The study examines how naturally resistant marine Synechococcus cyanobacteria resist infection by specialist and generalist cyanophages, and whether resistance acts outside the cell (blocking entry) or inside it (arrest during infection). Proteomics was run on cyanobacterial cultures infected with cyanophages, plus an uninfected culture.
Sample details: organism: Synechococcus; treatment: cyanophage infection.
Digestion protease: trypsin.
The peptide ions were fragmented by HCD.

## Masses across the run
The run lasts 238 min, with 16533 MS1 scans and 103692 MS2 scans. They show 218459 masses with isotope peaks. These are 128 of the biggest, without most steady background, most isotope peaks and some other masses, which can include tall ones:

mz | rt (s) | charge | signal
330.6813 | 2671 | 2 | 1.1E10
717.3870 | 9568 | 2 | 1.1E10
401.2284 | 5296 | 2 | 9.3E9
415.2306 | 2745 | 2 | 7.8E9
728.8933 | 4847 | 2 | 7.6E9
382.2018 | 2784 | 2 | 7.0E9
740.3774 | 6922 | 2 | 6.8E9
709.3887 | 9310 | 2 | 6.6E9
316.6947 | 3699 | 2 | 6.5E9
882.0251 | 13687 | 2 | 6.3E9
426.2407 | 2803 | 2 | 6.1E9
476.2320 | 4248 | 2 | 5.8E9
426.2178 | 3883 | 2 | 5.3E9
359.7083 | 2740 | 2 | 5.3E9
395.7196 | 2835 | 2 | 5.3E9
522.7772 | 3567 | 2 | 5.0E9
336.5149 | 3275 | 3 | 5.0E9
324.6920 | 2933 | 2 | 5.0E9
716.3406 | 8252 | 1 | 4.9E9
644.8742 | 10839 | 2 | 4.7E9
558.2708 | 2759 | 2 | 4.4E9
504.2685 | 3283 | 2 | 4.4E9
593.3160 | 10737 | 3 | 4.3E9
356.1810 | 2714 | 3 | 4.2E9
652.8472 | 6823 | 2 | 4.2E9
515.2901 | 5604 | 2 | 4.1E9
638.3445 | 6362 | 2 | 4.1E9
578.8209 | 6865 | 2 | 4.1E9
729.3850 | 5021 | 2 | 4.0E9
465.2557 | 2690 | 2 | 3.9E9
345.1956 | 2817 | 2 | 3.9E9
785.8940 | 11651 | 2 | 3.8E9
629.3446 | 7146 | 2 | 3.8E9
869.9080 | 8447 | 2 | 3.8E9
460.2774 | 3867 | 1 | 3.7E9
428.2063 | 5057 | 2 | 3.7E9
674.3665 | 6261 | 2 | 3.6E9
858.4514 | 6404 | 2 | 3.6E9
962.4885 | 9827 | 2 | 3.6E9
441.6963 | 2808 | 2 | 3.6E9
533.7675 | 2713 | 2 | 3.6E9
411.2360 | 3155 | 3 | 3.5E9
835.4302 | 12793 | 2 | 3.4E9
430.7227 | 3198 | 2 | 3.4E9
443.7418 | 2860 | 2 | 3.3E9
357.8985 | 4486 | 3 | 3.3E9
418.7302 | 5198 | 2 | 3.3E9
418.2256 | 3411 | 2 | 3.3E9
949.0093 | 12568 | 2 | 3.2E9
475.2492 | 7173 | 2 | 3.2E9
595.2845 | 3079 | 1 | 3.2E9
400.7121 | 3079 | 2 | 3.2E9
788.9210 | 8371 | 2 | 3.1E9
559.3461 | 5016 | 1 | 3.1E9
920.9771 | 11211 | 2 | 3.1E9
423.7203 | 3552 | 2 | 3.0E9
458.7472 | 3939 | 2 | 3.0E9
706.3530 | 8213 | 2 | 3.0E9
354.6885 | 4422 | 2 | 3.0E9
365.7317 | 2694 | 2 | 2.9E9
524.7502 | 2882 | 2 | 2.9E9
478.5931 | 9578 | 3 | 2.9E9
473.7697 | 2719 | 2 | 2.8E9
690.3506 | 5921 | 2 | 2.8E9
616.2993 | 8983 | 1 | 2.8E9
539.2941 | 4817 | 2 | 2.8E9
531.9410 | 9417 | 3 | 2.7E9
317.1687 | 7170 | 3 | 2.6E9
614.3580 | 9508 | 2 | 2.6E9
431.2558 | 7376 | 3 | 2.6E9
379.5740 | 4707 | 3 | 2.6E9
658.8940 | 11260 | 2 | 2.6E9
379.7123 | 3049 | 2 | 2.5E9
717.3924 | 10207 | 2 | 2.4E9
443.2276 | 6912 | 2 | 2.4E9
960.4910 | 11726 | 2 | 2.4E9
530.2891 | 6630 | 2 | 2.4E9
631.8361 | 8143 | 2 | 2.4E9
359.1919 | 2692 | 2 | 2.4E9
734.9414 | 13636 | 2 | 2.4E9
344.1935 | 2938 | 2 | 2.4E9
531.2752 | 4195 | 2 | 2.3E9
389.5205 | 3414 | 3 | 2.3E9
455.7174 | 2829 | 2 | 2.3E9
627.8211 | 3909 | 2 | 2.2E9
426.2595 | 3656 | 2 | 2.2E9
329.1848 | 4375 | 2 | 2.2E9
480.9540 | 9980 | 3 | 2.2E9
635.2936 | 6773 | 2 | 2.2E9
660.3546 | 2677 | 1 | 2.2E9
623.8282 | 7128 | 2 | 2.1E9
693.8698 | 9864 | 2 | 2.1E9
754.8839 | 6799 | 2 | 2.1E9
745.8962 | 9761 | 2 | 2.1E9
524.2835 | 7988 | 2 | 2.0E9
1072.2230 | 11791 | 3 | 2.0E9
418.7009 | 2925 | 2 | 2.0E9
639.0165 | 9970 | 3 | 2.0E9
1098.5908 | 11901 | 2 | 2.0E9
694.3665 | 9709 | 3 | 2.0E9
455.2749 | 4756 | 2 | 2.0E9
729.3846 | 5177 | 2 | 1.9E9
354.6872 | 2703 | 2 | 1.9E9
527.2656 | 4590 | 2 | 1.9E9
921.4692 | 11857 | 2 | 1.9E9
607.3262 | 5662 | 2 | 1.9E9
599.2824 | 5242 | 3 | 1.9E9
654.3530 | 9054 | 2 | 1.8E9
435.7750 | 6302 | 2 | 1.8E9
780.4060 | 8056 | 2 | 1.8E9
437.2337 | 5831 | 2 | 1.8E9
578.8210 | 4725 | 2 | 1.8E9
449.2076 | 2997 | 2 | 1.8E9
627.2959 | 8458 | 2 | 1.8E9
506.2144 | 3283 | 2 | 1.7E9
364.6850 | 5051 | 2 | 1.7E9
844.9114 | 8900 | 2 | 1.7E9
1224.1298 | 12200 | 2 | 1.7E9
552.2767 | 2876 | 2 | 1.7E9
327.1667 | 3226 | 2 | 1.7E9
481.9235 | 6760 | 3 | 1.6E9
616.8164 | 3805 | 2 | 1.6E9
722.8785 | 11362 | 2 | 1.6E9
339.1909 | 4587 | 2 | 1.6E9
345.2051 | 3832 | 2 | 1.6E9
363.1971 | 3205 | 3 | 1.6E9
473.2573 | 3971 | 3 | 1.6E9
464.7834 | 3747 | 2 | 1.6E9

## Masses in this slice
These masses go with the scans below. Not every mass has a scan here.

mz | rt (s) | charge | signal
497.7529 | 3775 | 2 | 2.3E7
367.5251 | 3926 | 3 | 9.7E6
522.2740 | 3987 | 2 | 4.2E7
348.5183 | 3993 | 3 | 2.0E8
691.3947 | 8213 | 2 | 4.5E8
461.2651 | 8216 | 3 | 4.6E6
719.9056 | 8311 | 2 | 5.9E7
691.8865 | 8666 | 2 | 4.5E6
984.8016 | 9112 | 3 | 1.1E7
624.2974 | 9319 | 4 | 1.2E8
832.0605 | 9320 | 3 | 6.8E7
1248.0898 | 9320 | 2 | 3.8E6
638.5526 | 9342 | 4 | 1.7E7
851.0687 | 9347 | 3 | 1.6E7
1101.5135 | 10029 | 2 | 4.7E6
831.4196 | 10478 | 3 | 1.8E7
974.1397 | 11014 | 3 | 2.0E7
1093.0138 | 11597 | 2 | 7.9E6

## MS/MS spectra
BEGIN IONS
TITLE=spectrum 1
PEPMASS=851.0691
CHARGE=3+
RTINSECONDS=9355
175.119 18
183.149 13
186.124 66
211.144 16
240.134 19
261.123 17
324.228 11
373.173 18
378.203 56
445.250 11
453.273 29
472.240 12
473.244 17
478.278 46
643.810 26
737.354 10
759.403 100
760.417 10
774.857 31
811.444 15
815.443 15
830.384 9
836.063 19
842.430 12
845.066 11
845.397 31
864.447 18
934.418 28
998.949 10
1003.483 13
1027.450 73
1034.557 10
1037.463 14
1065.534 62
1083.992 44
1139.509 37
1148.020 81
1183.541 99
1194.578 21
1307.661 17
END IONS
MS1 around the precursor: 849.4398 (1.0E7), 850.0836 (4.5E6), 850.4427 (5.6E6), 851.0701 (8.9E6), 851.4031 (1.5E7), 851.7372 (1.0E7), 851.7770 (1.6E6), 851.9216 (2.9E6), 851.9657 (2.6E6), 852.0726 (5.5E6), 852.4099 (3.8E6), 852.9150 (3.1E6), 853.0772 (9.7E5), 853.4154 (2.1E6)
Candidates, best first:
- K(cam)AQLGEGFDFDRETYGSDGVFR [0.80]
- (cam)-KAQLGEGFDFDRETYGSDGVFR [0.10]
The peaks do not settle the modification site.
Fragment assignments (top candidate):
y1	175.12
y4	478.28
y7	737.35
y11²⁺	643.81
y13²⁺	774.86
y16²⁺	934.42
y18²⁺	1027.45
y19²⁺	1083.99
y20²⁺	1148.02
y21²⁺	1183.54
b9	1003.48
b18²⁺	1037.46
y20-NH3²⁺	1139.51
b2-NH3	240.13
precursor-H2O³⁺	845.07
precursor-NH3³⁺	845.40

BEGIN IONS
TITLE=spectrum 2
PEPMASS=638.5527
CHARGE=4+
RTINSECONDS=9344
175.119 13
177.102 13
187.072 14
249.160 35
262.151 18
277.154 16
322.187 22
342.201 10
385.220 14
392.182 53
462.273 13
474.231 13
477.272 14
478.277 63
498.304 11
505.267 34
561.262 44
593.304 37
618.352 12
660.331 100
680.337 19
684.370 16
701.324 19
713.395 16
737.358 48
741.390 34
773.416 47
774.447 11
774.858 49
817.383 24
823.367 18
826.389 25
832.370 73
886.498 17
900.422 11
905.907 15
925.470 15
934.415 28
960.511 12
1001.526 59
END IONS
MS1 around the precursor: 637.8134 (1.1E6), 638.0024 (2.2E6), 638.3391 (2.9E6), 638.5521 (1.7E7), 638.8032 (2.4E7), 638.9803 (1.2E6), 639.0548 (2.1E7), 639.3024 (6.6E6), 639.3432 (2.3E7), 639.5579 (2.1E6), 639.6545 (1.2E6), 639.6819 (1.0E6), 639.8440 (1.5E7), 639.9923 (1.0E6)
Candidates, best first:
- (cam)-KAQLGEGFDFDRETYGSDGVFR [0.40]
- K(cam)AQLGEGFDFDRETYGSDGVFR [0.30]
The peaks do not settle the modification site.
Fragment assignments (top candidate):
y1	175.12
y2	322.19
y4	478.28
y5	593.30
y6	680.34
y7	737.36
y8	900.42
y12²⁺	701.32
y13²⁺	774.86
y14²⁺	832.37
y15²⁺	905.91
y16²⁺	934.42
b3	385.22
b4	498.30
b6	684.37
b7	741.39
b14²⁺	826.39
y14-H2O²⁺	823.37
b14-H2O²⁺	817.38
a7	713.40
int(GE)	187.07

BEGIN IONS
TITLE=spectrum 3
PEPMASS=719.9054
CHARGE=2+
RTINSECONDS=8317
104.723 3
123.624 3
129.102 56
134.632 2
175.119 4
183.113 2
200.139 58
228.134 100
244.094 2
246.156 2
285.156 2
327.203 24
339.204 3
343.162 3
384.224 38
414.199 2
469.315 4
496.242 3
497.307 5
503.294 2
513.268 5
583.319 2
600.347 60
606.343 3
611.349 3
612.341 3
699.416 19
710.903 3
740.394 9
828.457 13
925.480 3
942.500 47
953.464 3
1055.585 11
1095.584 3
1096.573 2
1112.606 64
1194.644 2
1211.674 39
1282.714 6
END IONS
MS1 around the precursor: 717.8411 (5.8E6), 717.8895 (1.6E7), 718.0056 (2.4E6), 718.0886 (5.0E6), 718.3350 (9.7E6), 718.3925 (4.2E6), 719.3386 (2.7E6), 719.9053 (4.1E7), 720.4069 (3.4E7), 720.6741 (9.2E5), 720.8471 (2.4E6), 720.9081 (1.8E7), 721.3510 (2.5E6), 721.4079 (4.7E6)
Candidates, best first:
- (cam)-VAVGINEVPSGLAR [0.85]
Fragment assignments:
y1	175.12
y2	246.16
y5	503.29
y6	600.35
y7	699.42
y8	828.46
y9	942.50
y10	1055.59
y11	1112.61
y12	1211.67
y12²⁺	606.34
y13	1282.71
b2	228.13
b3	327.20
b4	384.22
b5	497.31
b6	611.35
b7	740.39
y6-NH3	583.32
y9-NH3	925.48
y11-NH3	1095.58
y12-NH3	1194.64
a1	129.10
a2	200.14
a5	469.32
precursor-H2O²⁺	710.90
int(NE)	244.09
int(GIN)	285.16
int(NEV)	343.16
int(GINE)	414.20

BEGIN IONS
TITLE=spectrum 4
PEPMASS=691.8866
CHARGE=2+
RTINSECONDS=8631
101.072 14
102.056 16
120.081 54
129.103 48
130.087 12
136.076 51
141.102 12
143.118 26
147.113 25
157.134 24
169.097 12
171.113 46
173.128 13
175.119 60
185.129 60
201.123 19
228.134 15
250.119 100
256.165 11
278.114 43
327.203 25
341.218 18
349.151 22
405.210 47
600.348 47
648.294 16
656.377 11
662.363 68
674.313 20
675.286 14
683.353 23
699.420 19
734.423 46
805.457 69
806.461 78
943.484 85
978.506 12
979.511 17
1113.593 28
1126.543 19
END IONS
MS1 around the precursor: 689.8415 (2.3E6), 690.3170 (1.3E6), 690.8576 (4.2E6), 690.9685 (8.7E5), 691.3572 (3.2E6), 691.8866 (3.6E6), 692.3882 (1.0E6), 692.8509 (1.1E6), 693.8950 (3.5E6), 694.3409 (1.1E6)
Compared with scan 3, the neutral mass is about 56.04 Da lighter. Recurring here: scan 3's y1, y6 and y7.
Candidates, best first:
- VAVGIN(deam)EVPSGLAR [0.95]
Fragment assignments:
y1	175.12
y6	600.35
y7	699.42
y9	943.48
y11	1113.59
b2	171.11
b4	327.20
a2	143.12
int(AVG)	228.13
int(AVGI)	341.22
E immonium	102.06

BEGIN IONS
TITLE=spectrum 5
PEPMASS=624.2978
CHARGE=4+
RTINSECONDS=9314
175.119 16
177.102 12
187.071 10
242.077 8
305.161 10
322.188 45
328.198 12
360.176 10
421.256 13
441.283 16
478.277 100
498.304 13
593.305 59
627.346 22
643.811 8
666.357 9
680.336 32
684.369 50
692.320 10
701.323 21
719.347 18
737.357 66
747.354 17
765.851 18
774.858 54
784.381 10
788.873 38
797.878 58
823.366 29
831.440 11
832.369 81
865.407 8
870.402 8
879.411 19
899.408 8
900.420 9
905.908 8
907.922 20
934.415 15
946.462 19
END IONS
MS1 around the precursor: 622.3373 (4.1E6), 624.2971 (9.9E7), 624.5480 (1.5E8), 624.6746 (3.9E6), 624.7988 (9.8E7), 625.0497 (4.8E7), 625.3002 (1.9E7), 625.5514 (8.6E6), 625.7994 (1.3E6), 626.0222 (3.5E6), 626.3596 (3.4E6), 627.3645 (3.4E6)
Candidates, best first:
- KAQLGEGFDFDRETYGSDGVFR [0.99]
Fragment assignments:
y1	175.12
y2	322.19
y3	421.26
y4	478.28
y5	593.31
y6	680.34
y7	737.36
y8	900.42
y11²⁺	643.81
y12²⁺	701.32
y13²⁺	774.86
y14²⁺	832.37
y15²⁺	905.91
y16²⁺	934.42
b3	328.20
b4	441.28
b5	498.30
b6	627.35
b7	684.37
b8	831.44
b9	946.46
b13²⁺	747.35
b14²⁺	797.88
b15²⁺	879.41
b16²⁺	907.92
y2-NH3	305.16
y7-H2O	719.35
y7-H2O²⁺	360.18
y12-H2O²⁺	692.32
y13-H2O²⁺	765.85
y14-H2O²⁺	823.37
b7-H2O	666.36
b14-H2O²⁺	788.87
b15-H2O²⁺	870.40
b16-NH3²⁺	899.41
int(GE)	187.07

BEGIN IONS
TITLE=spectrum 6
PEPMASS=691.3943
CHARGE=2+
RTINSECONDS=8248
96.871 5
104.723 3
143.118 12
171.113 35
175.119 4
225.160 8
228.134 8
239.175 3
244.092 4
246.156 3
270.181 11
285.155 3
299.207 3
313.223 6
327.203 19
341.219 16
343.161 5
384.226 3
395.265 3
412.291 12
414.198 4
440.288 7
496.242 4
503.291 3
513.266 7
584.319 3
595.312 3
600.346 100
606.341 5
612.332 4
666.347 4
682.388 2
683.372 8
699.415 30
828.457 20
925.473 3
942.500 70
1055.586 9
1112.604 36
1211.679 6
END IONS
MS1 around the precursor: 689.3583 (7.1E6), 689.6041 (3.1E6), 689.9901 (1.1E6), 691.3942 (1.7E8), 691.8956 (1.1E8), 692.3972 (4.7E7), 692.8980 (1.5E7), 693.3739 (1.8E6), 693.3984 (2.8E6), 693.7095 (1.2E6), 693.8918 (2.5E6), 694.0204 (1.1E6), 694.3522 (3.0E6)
Compared with scan 3, this peptide measures about 57.02 Da lighter. Shared peaks include that scan's y6, y7, y8, y9, y10, y11, y12 and y12²⁺. Moved by the same mass: that scan's b2 to 171.11, b3 to 270.18, b4 to 327.20, b5 to 440.29, b7 to 683.37.
Candidates, best first:
- VAVGINEVPSGLAR [0.99]
Fragment assignments:
y1	175.12
y2	246.16
y5	503.29
y6	600.35
y7	699.42
y8	828.46
y9	942.50
y10	1055.59
y11	1112.60
y12	1211.68
y12²⁺	606.34
b2	171.11
b3	270.18
b4	327.20
b5	440.29
b7	683.37
y9-NH3	925.47
b7-NH3	666.35
a2	143.12
a4	299.21
a5	412.29
precursor-H2O²⁺	682.39
int(IN)	228.13
int(NE)	244.09
int(GIN)	285.16
int(AVGI)	341.22
int(NEV)	343.16
int(VGIN)	384.23
int(GINE)	414.20

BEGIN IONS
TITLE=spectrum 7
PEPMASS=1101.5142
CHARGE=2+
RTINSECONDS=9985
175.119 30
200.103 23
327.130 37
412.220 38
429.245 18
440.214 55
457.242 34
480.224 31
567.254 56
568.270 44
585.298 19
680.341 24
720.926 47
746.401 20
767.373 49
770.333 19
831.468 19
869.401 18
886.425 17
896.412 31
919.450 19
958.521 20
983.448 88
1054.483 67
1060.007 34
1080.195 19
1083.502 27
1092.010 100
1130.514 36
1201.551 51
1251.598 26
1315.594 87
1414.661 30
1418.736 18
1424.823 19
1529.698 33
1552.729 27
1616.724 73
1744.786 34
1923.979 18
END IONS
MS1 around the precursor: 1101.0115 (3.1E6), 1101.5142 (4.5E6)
Candidates, best first:
- QASGLQSDVNFASESLSSAM(ox)R isolated at M+1 [0.99]
Fragment assignments:
y1	175.12
y4	480.22
y5	567.25
y6	680.34
y7	767.37
y8	896.41
y9	983.45
y10	1054.48
y11	1201.55
y12	1315.59
y13	1414.66
y14	1529.70
y15	1616.72
y16	1744.79
b2	200.10
b5	457.24
b6	585.30
b9	886.43
y9-CH4SO	919.45
y12-CH4SO	1251.60
y15-CH4SO	1552.73
b4-NH3	327.13
b5-NH3	440.21
b6-NH3	568.27
b8-NH3	770.33
b9-NH3	869.40
b11-NH3	1130.51
a5	429.25
precursor-H2O²⁺	1092.01

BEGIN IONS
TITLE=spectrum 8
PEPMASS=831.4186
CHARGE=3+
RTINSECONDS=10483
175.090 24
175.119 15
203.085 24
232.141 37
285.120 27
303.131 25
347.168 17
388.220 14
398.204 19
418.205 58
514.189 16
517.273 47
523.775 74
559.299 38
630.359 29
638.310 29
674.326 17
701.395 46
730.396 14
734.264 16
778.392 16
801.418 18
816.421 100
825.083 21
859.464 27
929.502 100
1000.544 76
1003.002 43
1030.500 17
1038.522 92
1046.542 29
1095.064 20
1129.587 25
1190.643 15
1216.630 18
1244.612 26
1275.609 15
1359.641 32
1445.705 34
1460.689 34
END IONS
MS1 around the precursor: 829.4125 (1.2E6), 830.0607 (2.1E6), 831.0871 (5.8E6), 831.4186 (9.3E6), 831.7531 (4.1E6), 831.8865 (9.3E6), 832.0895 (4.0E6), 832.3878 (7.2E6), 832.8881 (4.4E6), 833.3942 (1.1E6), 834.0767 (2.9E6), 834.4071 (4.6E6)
Candidates, best first:
- TGGSIAFTRPLN(deam)GGDPFKDTPWR isolated at M+1 [0.90]
Fragment assignments:
y1	175.12
y4	559.30
y5	674.33
y8	1046.54
y8²⁺	523.78
y11	1275.61
y11²⁺	638.31
y17²⁺	1003.00
y18²⁺	1038.52
y19²⁺	1095.06
y21³⁺	778.39
b4	303.13
b12	1216.63
b15	1445.71
b4-H2O	285.12
b5-H2O	398.20
precursor-H2O³⁺	825.08

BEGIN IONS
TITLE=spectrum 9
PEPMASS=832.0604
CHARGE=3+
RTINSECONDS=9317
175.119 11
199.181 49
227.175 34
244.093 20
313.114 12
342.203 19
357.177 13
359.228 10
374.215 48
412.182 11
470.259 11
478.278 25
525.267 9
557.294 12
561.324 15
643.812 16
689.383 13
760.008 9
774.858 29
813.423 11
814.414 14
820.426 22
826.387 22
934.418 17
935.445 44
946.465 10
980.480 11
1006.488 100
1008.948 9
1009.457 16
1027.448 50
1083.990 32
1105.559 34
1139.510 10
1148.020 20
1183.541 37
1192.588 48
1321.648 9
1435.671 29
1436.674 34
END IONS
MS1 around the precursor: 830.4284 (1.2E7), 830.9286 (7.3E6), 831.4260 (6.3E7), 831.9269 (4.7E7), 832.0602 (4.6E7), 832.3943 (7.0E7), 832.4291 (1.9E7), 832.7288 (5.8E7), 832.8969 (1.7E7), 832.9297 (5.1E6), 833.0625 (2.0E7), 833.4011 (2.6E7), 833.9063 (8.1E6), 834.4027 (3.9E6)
Same neutral mass as scan 5, at another charge and at about the same time. The peaks in common include that scan's b9, y1, y4, y11²⁺, y13²⁺ and y16²⁺.
Candidates, best first:
- KAQLGEGFDFDRETYGSDGVFR [0.90]
Fragment assignments:
y1	175.12
y4	478.28
y11²⁺	643.81
y13²⁺	774.86
y16²⁺	934.42
y18²⁺	1027.45
y19²⁺	1083.99
y20²⁺	1148.02
y21²⁺	1183.54
b9	946.47
b18²⁺	1008.95
y20-NH3²⁺	1139.51
b8-H2O	813.42
b8-NH3	814.41
precursor-NH3³⁺	826.39
int(GEG)	244.09
int(LGEG)	357.18
b18²⁺ 13C	1009.46
Looks chimeric with: ILDQSVADMQSDLVK/2 at m/z 831.43, with b2 227.18, b3 342.20, b4 470.26, b5 557.29, y5 561.32, y6 689.38, y7 820.43, y8 935.45, y9 1006.49, y10 1105.56, y11 1192.59, y13 1435.67

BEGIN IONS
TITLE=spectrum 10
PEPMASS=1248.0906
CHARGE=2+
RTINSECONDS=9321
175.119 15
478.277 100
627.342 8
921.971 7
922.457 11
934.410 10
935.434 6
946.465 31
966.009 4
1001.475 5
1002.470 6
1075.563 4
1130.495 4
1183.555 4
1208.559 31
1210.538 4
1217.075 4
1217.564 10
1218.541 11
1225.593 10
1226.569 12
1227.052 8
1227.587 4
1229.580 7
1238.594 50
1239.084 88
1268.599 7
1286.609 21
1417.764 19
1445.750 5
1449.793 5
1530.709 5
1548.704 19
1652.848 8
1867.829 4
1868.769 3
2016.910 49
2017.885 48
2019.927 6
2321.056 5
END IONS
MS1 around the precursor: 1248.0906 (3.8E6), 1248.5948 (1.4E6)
Candidates, best first:
- KAQLGEGFDFDRETYGSDGVFR isolated at M+1 [0.90]
Fragment assignments:
y1	175.12
y4	478.28
y9	1001.48
y10	1130.50
y11	1286.61
y13	1548.70
y16	1867.83
y16²⁺	934.41
y21²⁺	1183.56
b6	627.34
b9	946.47
b11	1208.56
b18	2016.91
y11-H2O	1268.60
y13-H2O	1530.71
precursor-H2O²⁺	1238.59
precursor-NH3²⁺	1239.08
y9 13C	1002.47

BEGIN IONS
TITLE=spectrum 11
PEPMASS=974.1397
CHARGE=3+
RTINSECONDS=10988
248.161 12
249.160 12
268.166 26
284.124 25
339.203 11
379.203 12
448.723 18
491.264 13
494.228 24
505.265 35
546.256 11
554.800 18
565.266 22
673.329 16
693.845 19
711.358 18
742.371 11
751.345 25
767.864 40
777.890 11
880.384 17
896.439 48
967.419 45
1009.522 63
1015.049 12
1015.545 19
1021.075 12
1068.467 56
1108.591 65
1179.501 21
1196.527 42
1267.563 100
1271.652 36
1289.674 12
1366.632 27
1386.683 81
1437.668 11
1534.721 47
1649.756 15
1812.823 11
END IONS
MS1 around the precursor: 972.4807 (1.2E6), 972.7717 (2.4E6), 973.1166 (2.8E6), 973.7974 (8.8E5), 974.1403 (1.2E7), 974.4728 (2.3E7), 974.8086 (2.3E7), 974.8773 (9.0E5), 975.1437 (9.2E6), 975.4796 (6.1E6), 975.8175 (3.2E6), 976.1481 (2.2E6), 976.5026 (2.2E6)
Candidates, best first:
- ALGGHFQGQLVYDPAVAQTSEWADMTK [0.99]
Fragment assignments:
y2	248.16
y3	379.20
y4	494.23
y5	565.27
y6	751.35
y7	880.38
y8	967.42
y9	1068.47
y10	1196.53
y11	1267.56
y12	1366.63
y13	1437.67
y14	1534.72
y14²⁺	767.86
y15	1649.76
y16	1812.82
b7	711.36
b9	896.44
b9²⁺	448.72
b10	1009.52
b10²⁺	505.27
b11	1108.59
b11²⁺	554.80
b12	1271.65
b13	1386.68
b13²⁺	693.85
b14²⁺	742.37
b15²⁺	777.89
y10-NH3	1179.50
int(PAV)	268.17
int(DPA)	284.12
int(PAVA)	339.20

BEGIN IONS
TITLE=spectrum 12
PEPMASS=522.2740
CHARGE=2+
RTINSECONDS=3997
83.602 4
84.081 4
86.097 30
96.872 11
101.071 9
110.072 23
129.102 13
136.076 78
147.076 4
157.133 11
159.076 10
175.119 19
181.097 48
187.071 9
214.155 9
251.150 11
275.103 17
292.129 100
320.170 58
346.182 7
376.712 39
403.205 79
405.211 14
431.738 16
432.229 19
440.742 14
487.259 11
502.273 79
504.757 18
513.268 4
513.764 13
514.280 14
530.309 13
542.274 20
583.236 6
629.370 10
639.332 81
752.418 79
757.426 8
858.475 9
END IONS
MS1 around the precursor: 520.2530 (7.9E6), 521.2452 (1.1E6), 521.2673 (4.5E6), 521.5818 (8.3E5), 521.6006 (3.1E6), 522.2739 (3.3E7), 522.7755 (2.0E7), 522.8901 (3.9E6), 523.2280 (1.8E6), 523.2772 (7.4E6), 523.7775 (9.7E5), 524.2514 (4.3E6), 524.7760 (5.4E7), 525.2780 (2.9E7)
Candidates, best first:
- YQLHVGGNR [0.99]
Fragment assignments:
y1	175.12
y3	346.18
y4	403.21
y5	502.27
y6	639.33
y6²⁺	320.17
y7	752.42
y7²⁺	376.71
y8²⁺	440.74
b2	292.13
b3	405.21
b4	542.27
y8-NH3²⁺	432.23
b2-NH3	275.10
a4	514.28
precursor-H2O²⁺	513.27
precursor-NH3²⁺	513.76
int(LH)	251.15
L/I immonium	86.10
Q immonium	101.07
H immonium	110.07
Y immonium	136.08

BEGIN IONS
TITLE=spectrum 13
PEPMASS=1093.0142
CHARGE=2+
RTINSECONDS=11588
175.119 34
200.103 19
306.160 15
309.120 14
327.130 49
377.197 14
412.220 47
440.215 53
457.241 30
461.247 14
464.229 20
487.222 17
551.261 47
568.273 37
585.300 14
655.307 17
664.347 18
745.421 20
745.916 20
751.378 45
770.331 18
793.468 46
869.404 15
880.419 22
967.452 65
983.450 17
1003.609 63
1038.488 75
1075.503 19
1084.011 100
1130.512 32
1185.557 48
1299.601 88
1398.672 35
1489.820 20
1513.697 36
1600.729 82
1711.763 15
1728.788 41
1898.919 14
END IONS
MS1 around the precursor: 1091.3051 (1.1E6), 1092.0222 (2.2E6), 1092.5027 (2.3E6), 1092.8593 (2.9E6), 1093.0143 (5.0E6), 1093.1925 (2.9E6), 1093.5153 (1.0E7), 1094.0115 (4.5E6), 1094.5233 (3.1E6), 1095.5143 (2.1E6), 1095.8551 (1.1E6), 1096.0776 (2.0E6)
Candidates, best first:
- QASGLQSDVNFASESLSSAMR [0.99]
Fragment assignments:
y1	175.12
y2	306.16
y3	377.20
y4	464.23
y5	551.26
y6	664.35
y7	751.38
y8	880.42
y9	967.45
y10	1038.49
y11	1185.56
y12	1299.60
y13	1398.67
y14	1513.70
y15	1600.73
y16	1728.79
b2	200.10
b5	457.24
b6	585.30
y16-NH3	1711.76
b4-NH3	327.13
b5-NH3	440.22
b6-NH3	568.27
b7-NH3	655.31
b8-NH3	770.33
b9-NH3	869.40
b10-NH3	983.45
b11-NH3	1130.51
precursor-H2O²⁺	1084.01

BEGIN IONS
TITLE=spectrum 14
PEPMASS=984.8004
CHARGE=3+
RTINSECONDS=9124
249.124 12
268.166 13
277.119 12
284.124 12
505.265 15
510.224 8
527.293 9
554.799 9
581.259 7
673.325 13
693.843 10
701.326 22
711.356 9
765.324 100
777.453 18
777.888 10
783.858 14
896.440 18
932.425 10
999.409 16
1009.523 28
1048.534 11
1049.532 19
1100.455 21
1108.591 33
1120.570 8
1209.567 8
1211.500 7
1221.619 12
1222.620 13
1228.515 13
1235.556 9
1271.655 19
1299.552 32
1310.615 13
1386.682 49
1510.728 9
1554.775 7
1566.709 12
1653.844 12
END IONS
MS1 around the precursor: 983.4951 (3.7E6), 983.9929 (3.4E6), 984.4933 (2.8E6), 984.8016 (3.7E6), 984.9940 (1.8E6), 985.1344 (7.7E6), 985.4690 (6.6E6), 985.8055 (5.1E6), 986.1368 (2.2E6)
Compared with scan 11, the neutral mass is about 31.98 Da heavier. Shared peaks include scan 11's b10, b10²⁺, b11, b11²⁺, b12, b13, b13²⁺ and b15²⁺. Shifted by that mass: that scan's y8 to 999.41, y9 to 1100.46, y10 to 1228.52, y11 to 1299.55, y14 to 1566.71.
Candidates, best first:
- ALGGHFQGQLVYDPAVAQTSEW(ox)ADM(ox)TK [0.70]
Fragment assignments:
y4	510.22
y5	581.26
y8	999.41
y9	1100.46
y10	1228.52
y11	1299.55
y14	1566.71
y14²⁺	783.86
b7	711.36
b9	896.44
b10	1009.52
b10²⁺	505.27
b11	1108.59
b11²⁺	554.80
b12	1271.66
b13	1386.68
b13²⁺	693.84
b15	1554.78
b15²⁺	777.89
b16	1653.84
y6-H2O	765.32
y11-CH4SO	1235.56
int(PAV)	268.17
int(DPA)	284.12

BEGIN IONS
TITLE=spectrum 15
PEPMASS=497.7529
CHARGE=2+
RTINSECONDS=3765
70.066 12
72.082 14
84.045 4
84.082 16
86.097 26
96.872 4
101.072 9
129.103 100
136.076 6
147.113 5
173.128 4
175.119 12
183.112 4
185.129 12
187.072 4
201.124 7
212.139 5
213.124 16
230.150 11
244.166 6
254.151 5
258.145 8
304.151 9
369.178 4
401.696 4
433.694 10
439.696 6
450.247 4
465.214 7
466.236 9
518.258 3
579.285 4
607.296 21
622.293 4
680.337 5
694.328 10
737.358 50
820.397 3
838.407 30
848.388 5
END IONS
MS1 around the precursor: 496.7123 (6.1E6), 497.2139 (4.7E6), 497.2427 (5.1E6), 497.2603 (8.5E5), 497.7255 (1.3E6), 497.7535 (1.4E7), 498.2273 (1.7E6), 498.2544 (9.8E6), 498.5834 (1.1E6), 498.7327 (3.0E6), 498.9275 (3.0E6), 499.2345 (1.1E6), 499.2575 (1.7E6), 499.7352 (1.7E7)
Candidates, best first:
- (cam)-VTGTEQFR [0.85]
Fragment assignments:
y1	175.12
y3	450.25
y4	579.29
y5	680.34
y6	737.36
y6²⁺	369.18
y7	838.41
b2	258.15
a1	129.10
a2	230.15
V immonium	72.08
E-H2O immonium	84.05
Q immonium	101.07

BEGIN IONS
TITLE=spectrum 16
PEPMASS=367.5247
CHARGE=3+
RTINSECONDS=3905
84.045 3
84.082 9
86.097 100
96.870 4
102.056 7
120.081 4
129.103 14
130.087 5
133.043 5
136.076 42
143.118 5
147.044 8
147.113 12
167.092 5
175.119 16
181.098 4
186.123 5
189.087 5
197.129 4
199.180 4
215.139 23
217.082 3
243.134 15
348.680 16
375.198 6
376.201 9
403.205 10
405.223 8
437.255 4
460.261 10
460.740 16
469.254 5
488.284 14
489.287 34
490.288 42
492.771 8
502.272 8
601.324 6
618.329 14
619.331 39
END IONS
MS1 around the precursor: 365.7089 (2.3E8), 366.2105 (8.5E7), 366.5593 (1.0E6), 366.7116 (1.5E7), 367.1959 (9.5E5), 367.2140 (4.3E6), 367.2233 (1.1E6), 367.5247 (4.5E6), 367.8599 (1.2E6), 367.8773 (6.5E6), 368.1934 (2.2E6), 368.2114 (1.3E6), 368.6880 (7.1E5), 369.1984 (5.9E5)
Relative to scan 12, the neutral mass is about 57.02 Da heavier. The peaks in common include that scan's y1, y4 and y5. Shifted by that mass, divided by the ion's charge: that scan's y6²⁺ to 348.68, y7²⁺ to 405.22, y8²⁺ to 469.25.
Candidates, best first:
- YQLH(cam)VGGNR [0.90]
Fragment assignments:
y1	175.12
y4	403.21
y5	502.27
y6²⁺	348.68
y7²⁺	405.22
y8²⁺	469.25
y8-NH3²⁺	460.74
Q-NH3 immonium	84.05
L/I immonium	86.10
Y immonium	136.08

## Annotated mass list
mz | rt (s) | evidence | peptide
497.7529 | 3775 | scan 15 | (cam)-VTGTEQFR
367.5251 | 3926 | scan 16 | YQLH(cam)VGGNR
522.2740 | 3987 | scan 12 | YQLHVGGNR
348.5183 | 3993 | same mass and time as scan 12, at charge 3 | YQLHVGGNR
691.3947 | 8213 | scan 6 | VAVGINEVPSGLAR
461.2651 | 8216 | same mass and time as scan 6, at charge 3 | VAVGINEVPSGLAR
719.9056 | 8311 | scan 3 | (cam)-VAVGINEVPSGLAR
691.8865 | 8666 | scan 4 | VAVGIN(deam)EVPSGLAR
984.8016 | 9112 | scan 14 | ALGGHFQGQLVYDPAVAQTSEW(ox)ADM(ox)TK (uncertain)
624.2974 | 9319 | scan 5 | KAQLGEGFDFDRETYGSDGVFR
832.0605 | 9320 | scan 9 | KAQLGEGFDFDRETYGSDGVFR
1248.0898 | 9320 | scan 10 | KAQLGEGFDFDRETYGSDGVFR isolated at M+1
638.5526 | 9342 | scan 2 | (cam)-KAQLGEGFDFDRETYGSDGVFR (only a guess)
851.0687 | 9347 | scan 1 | K(cam)AQLGEGFDFDRETYGSDGVFR (site uncertain)
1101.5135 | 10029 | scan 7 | QASGLQSDVNFASESLSSAM(ox)R isolated at M+1
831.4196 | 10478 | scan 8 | TGGSIAFTRPLN(deam)GGDPFKDTPWR isolated at M+1
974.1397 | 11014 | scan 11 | ALGGHFQGQLVYDPAVAQTSEWADMTK
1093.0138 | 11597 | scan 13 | QASGLQSDVNFASESLSSAMR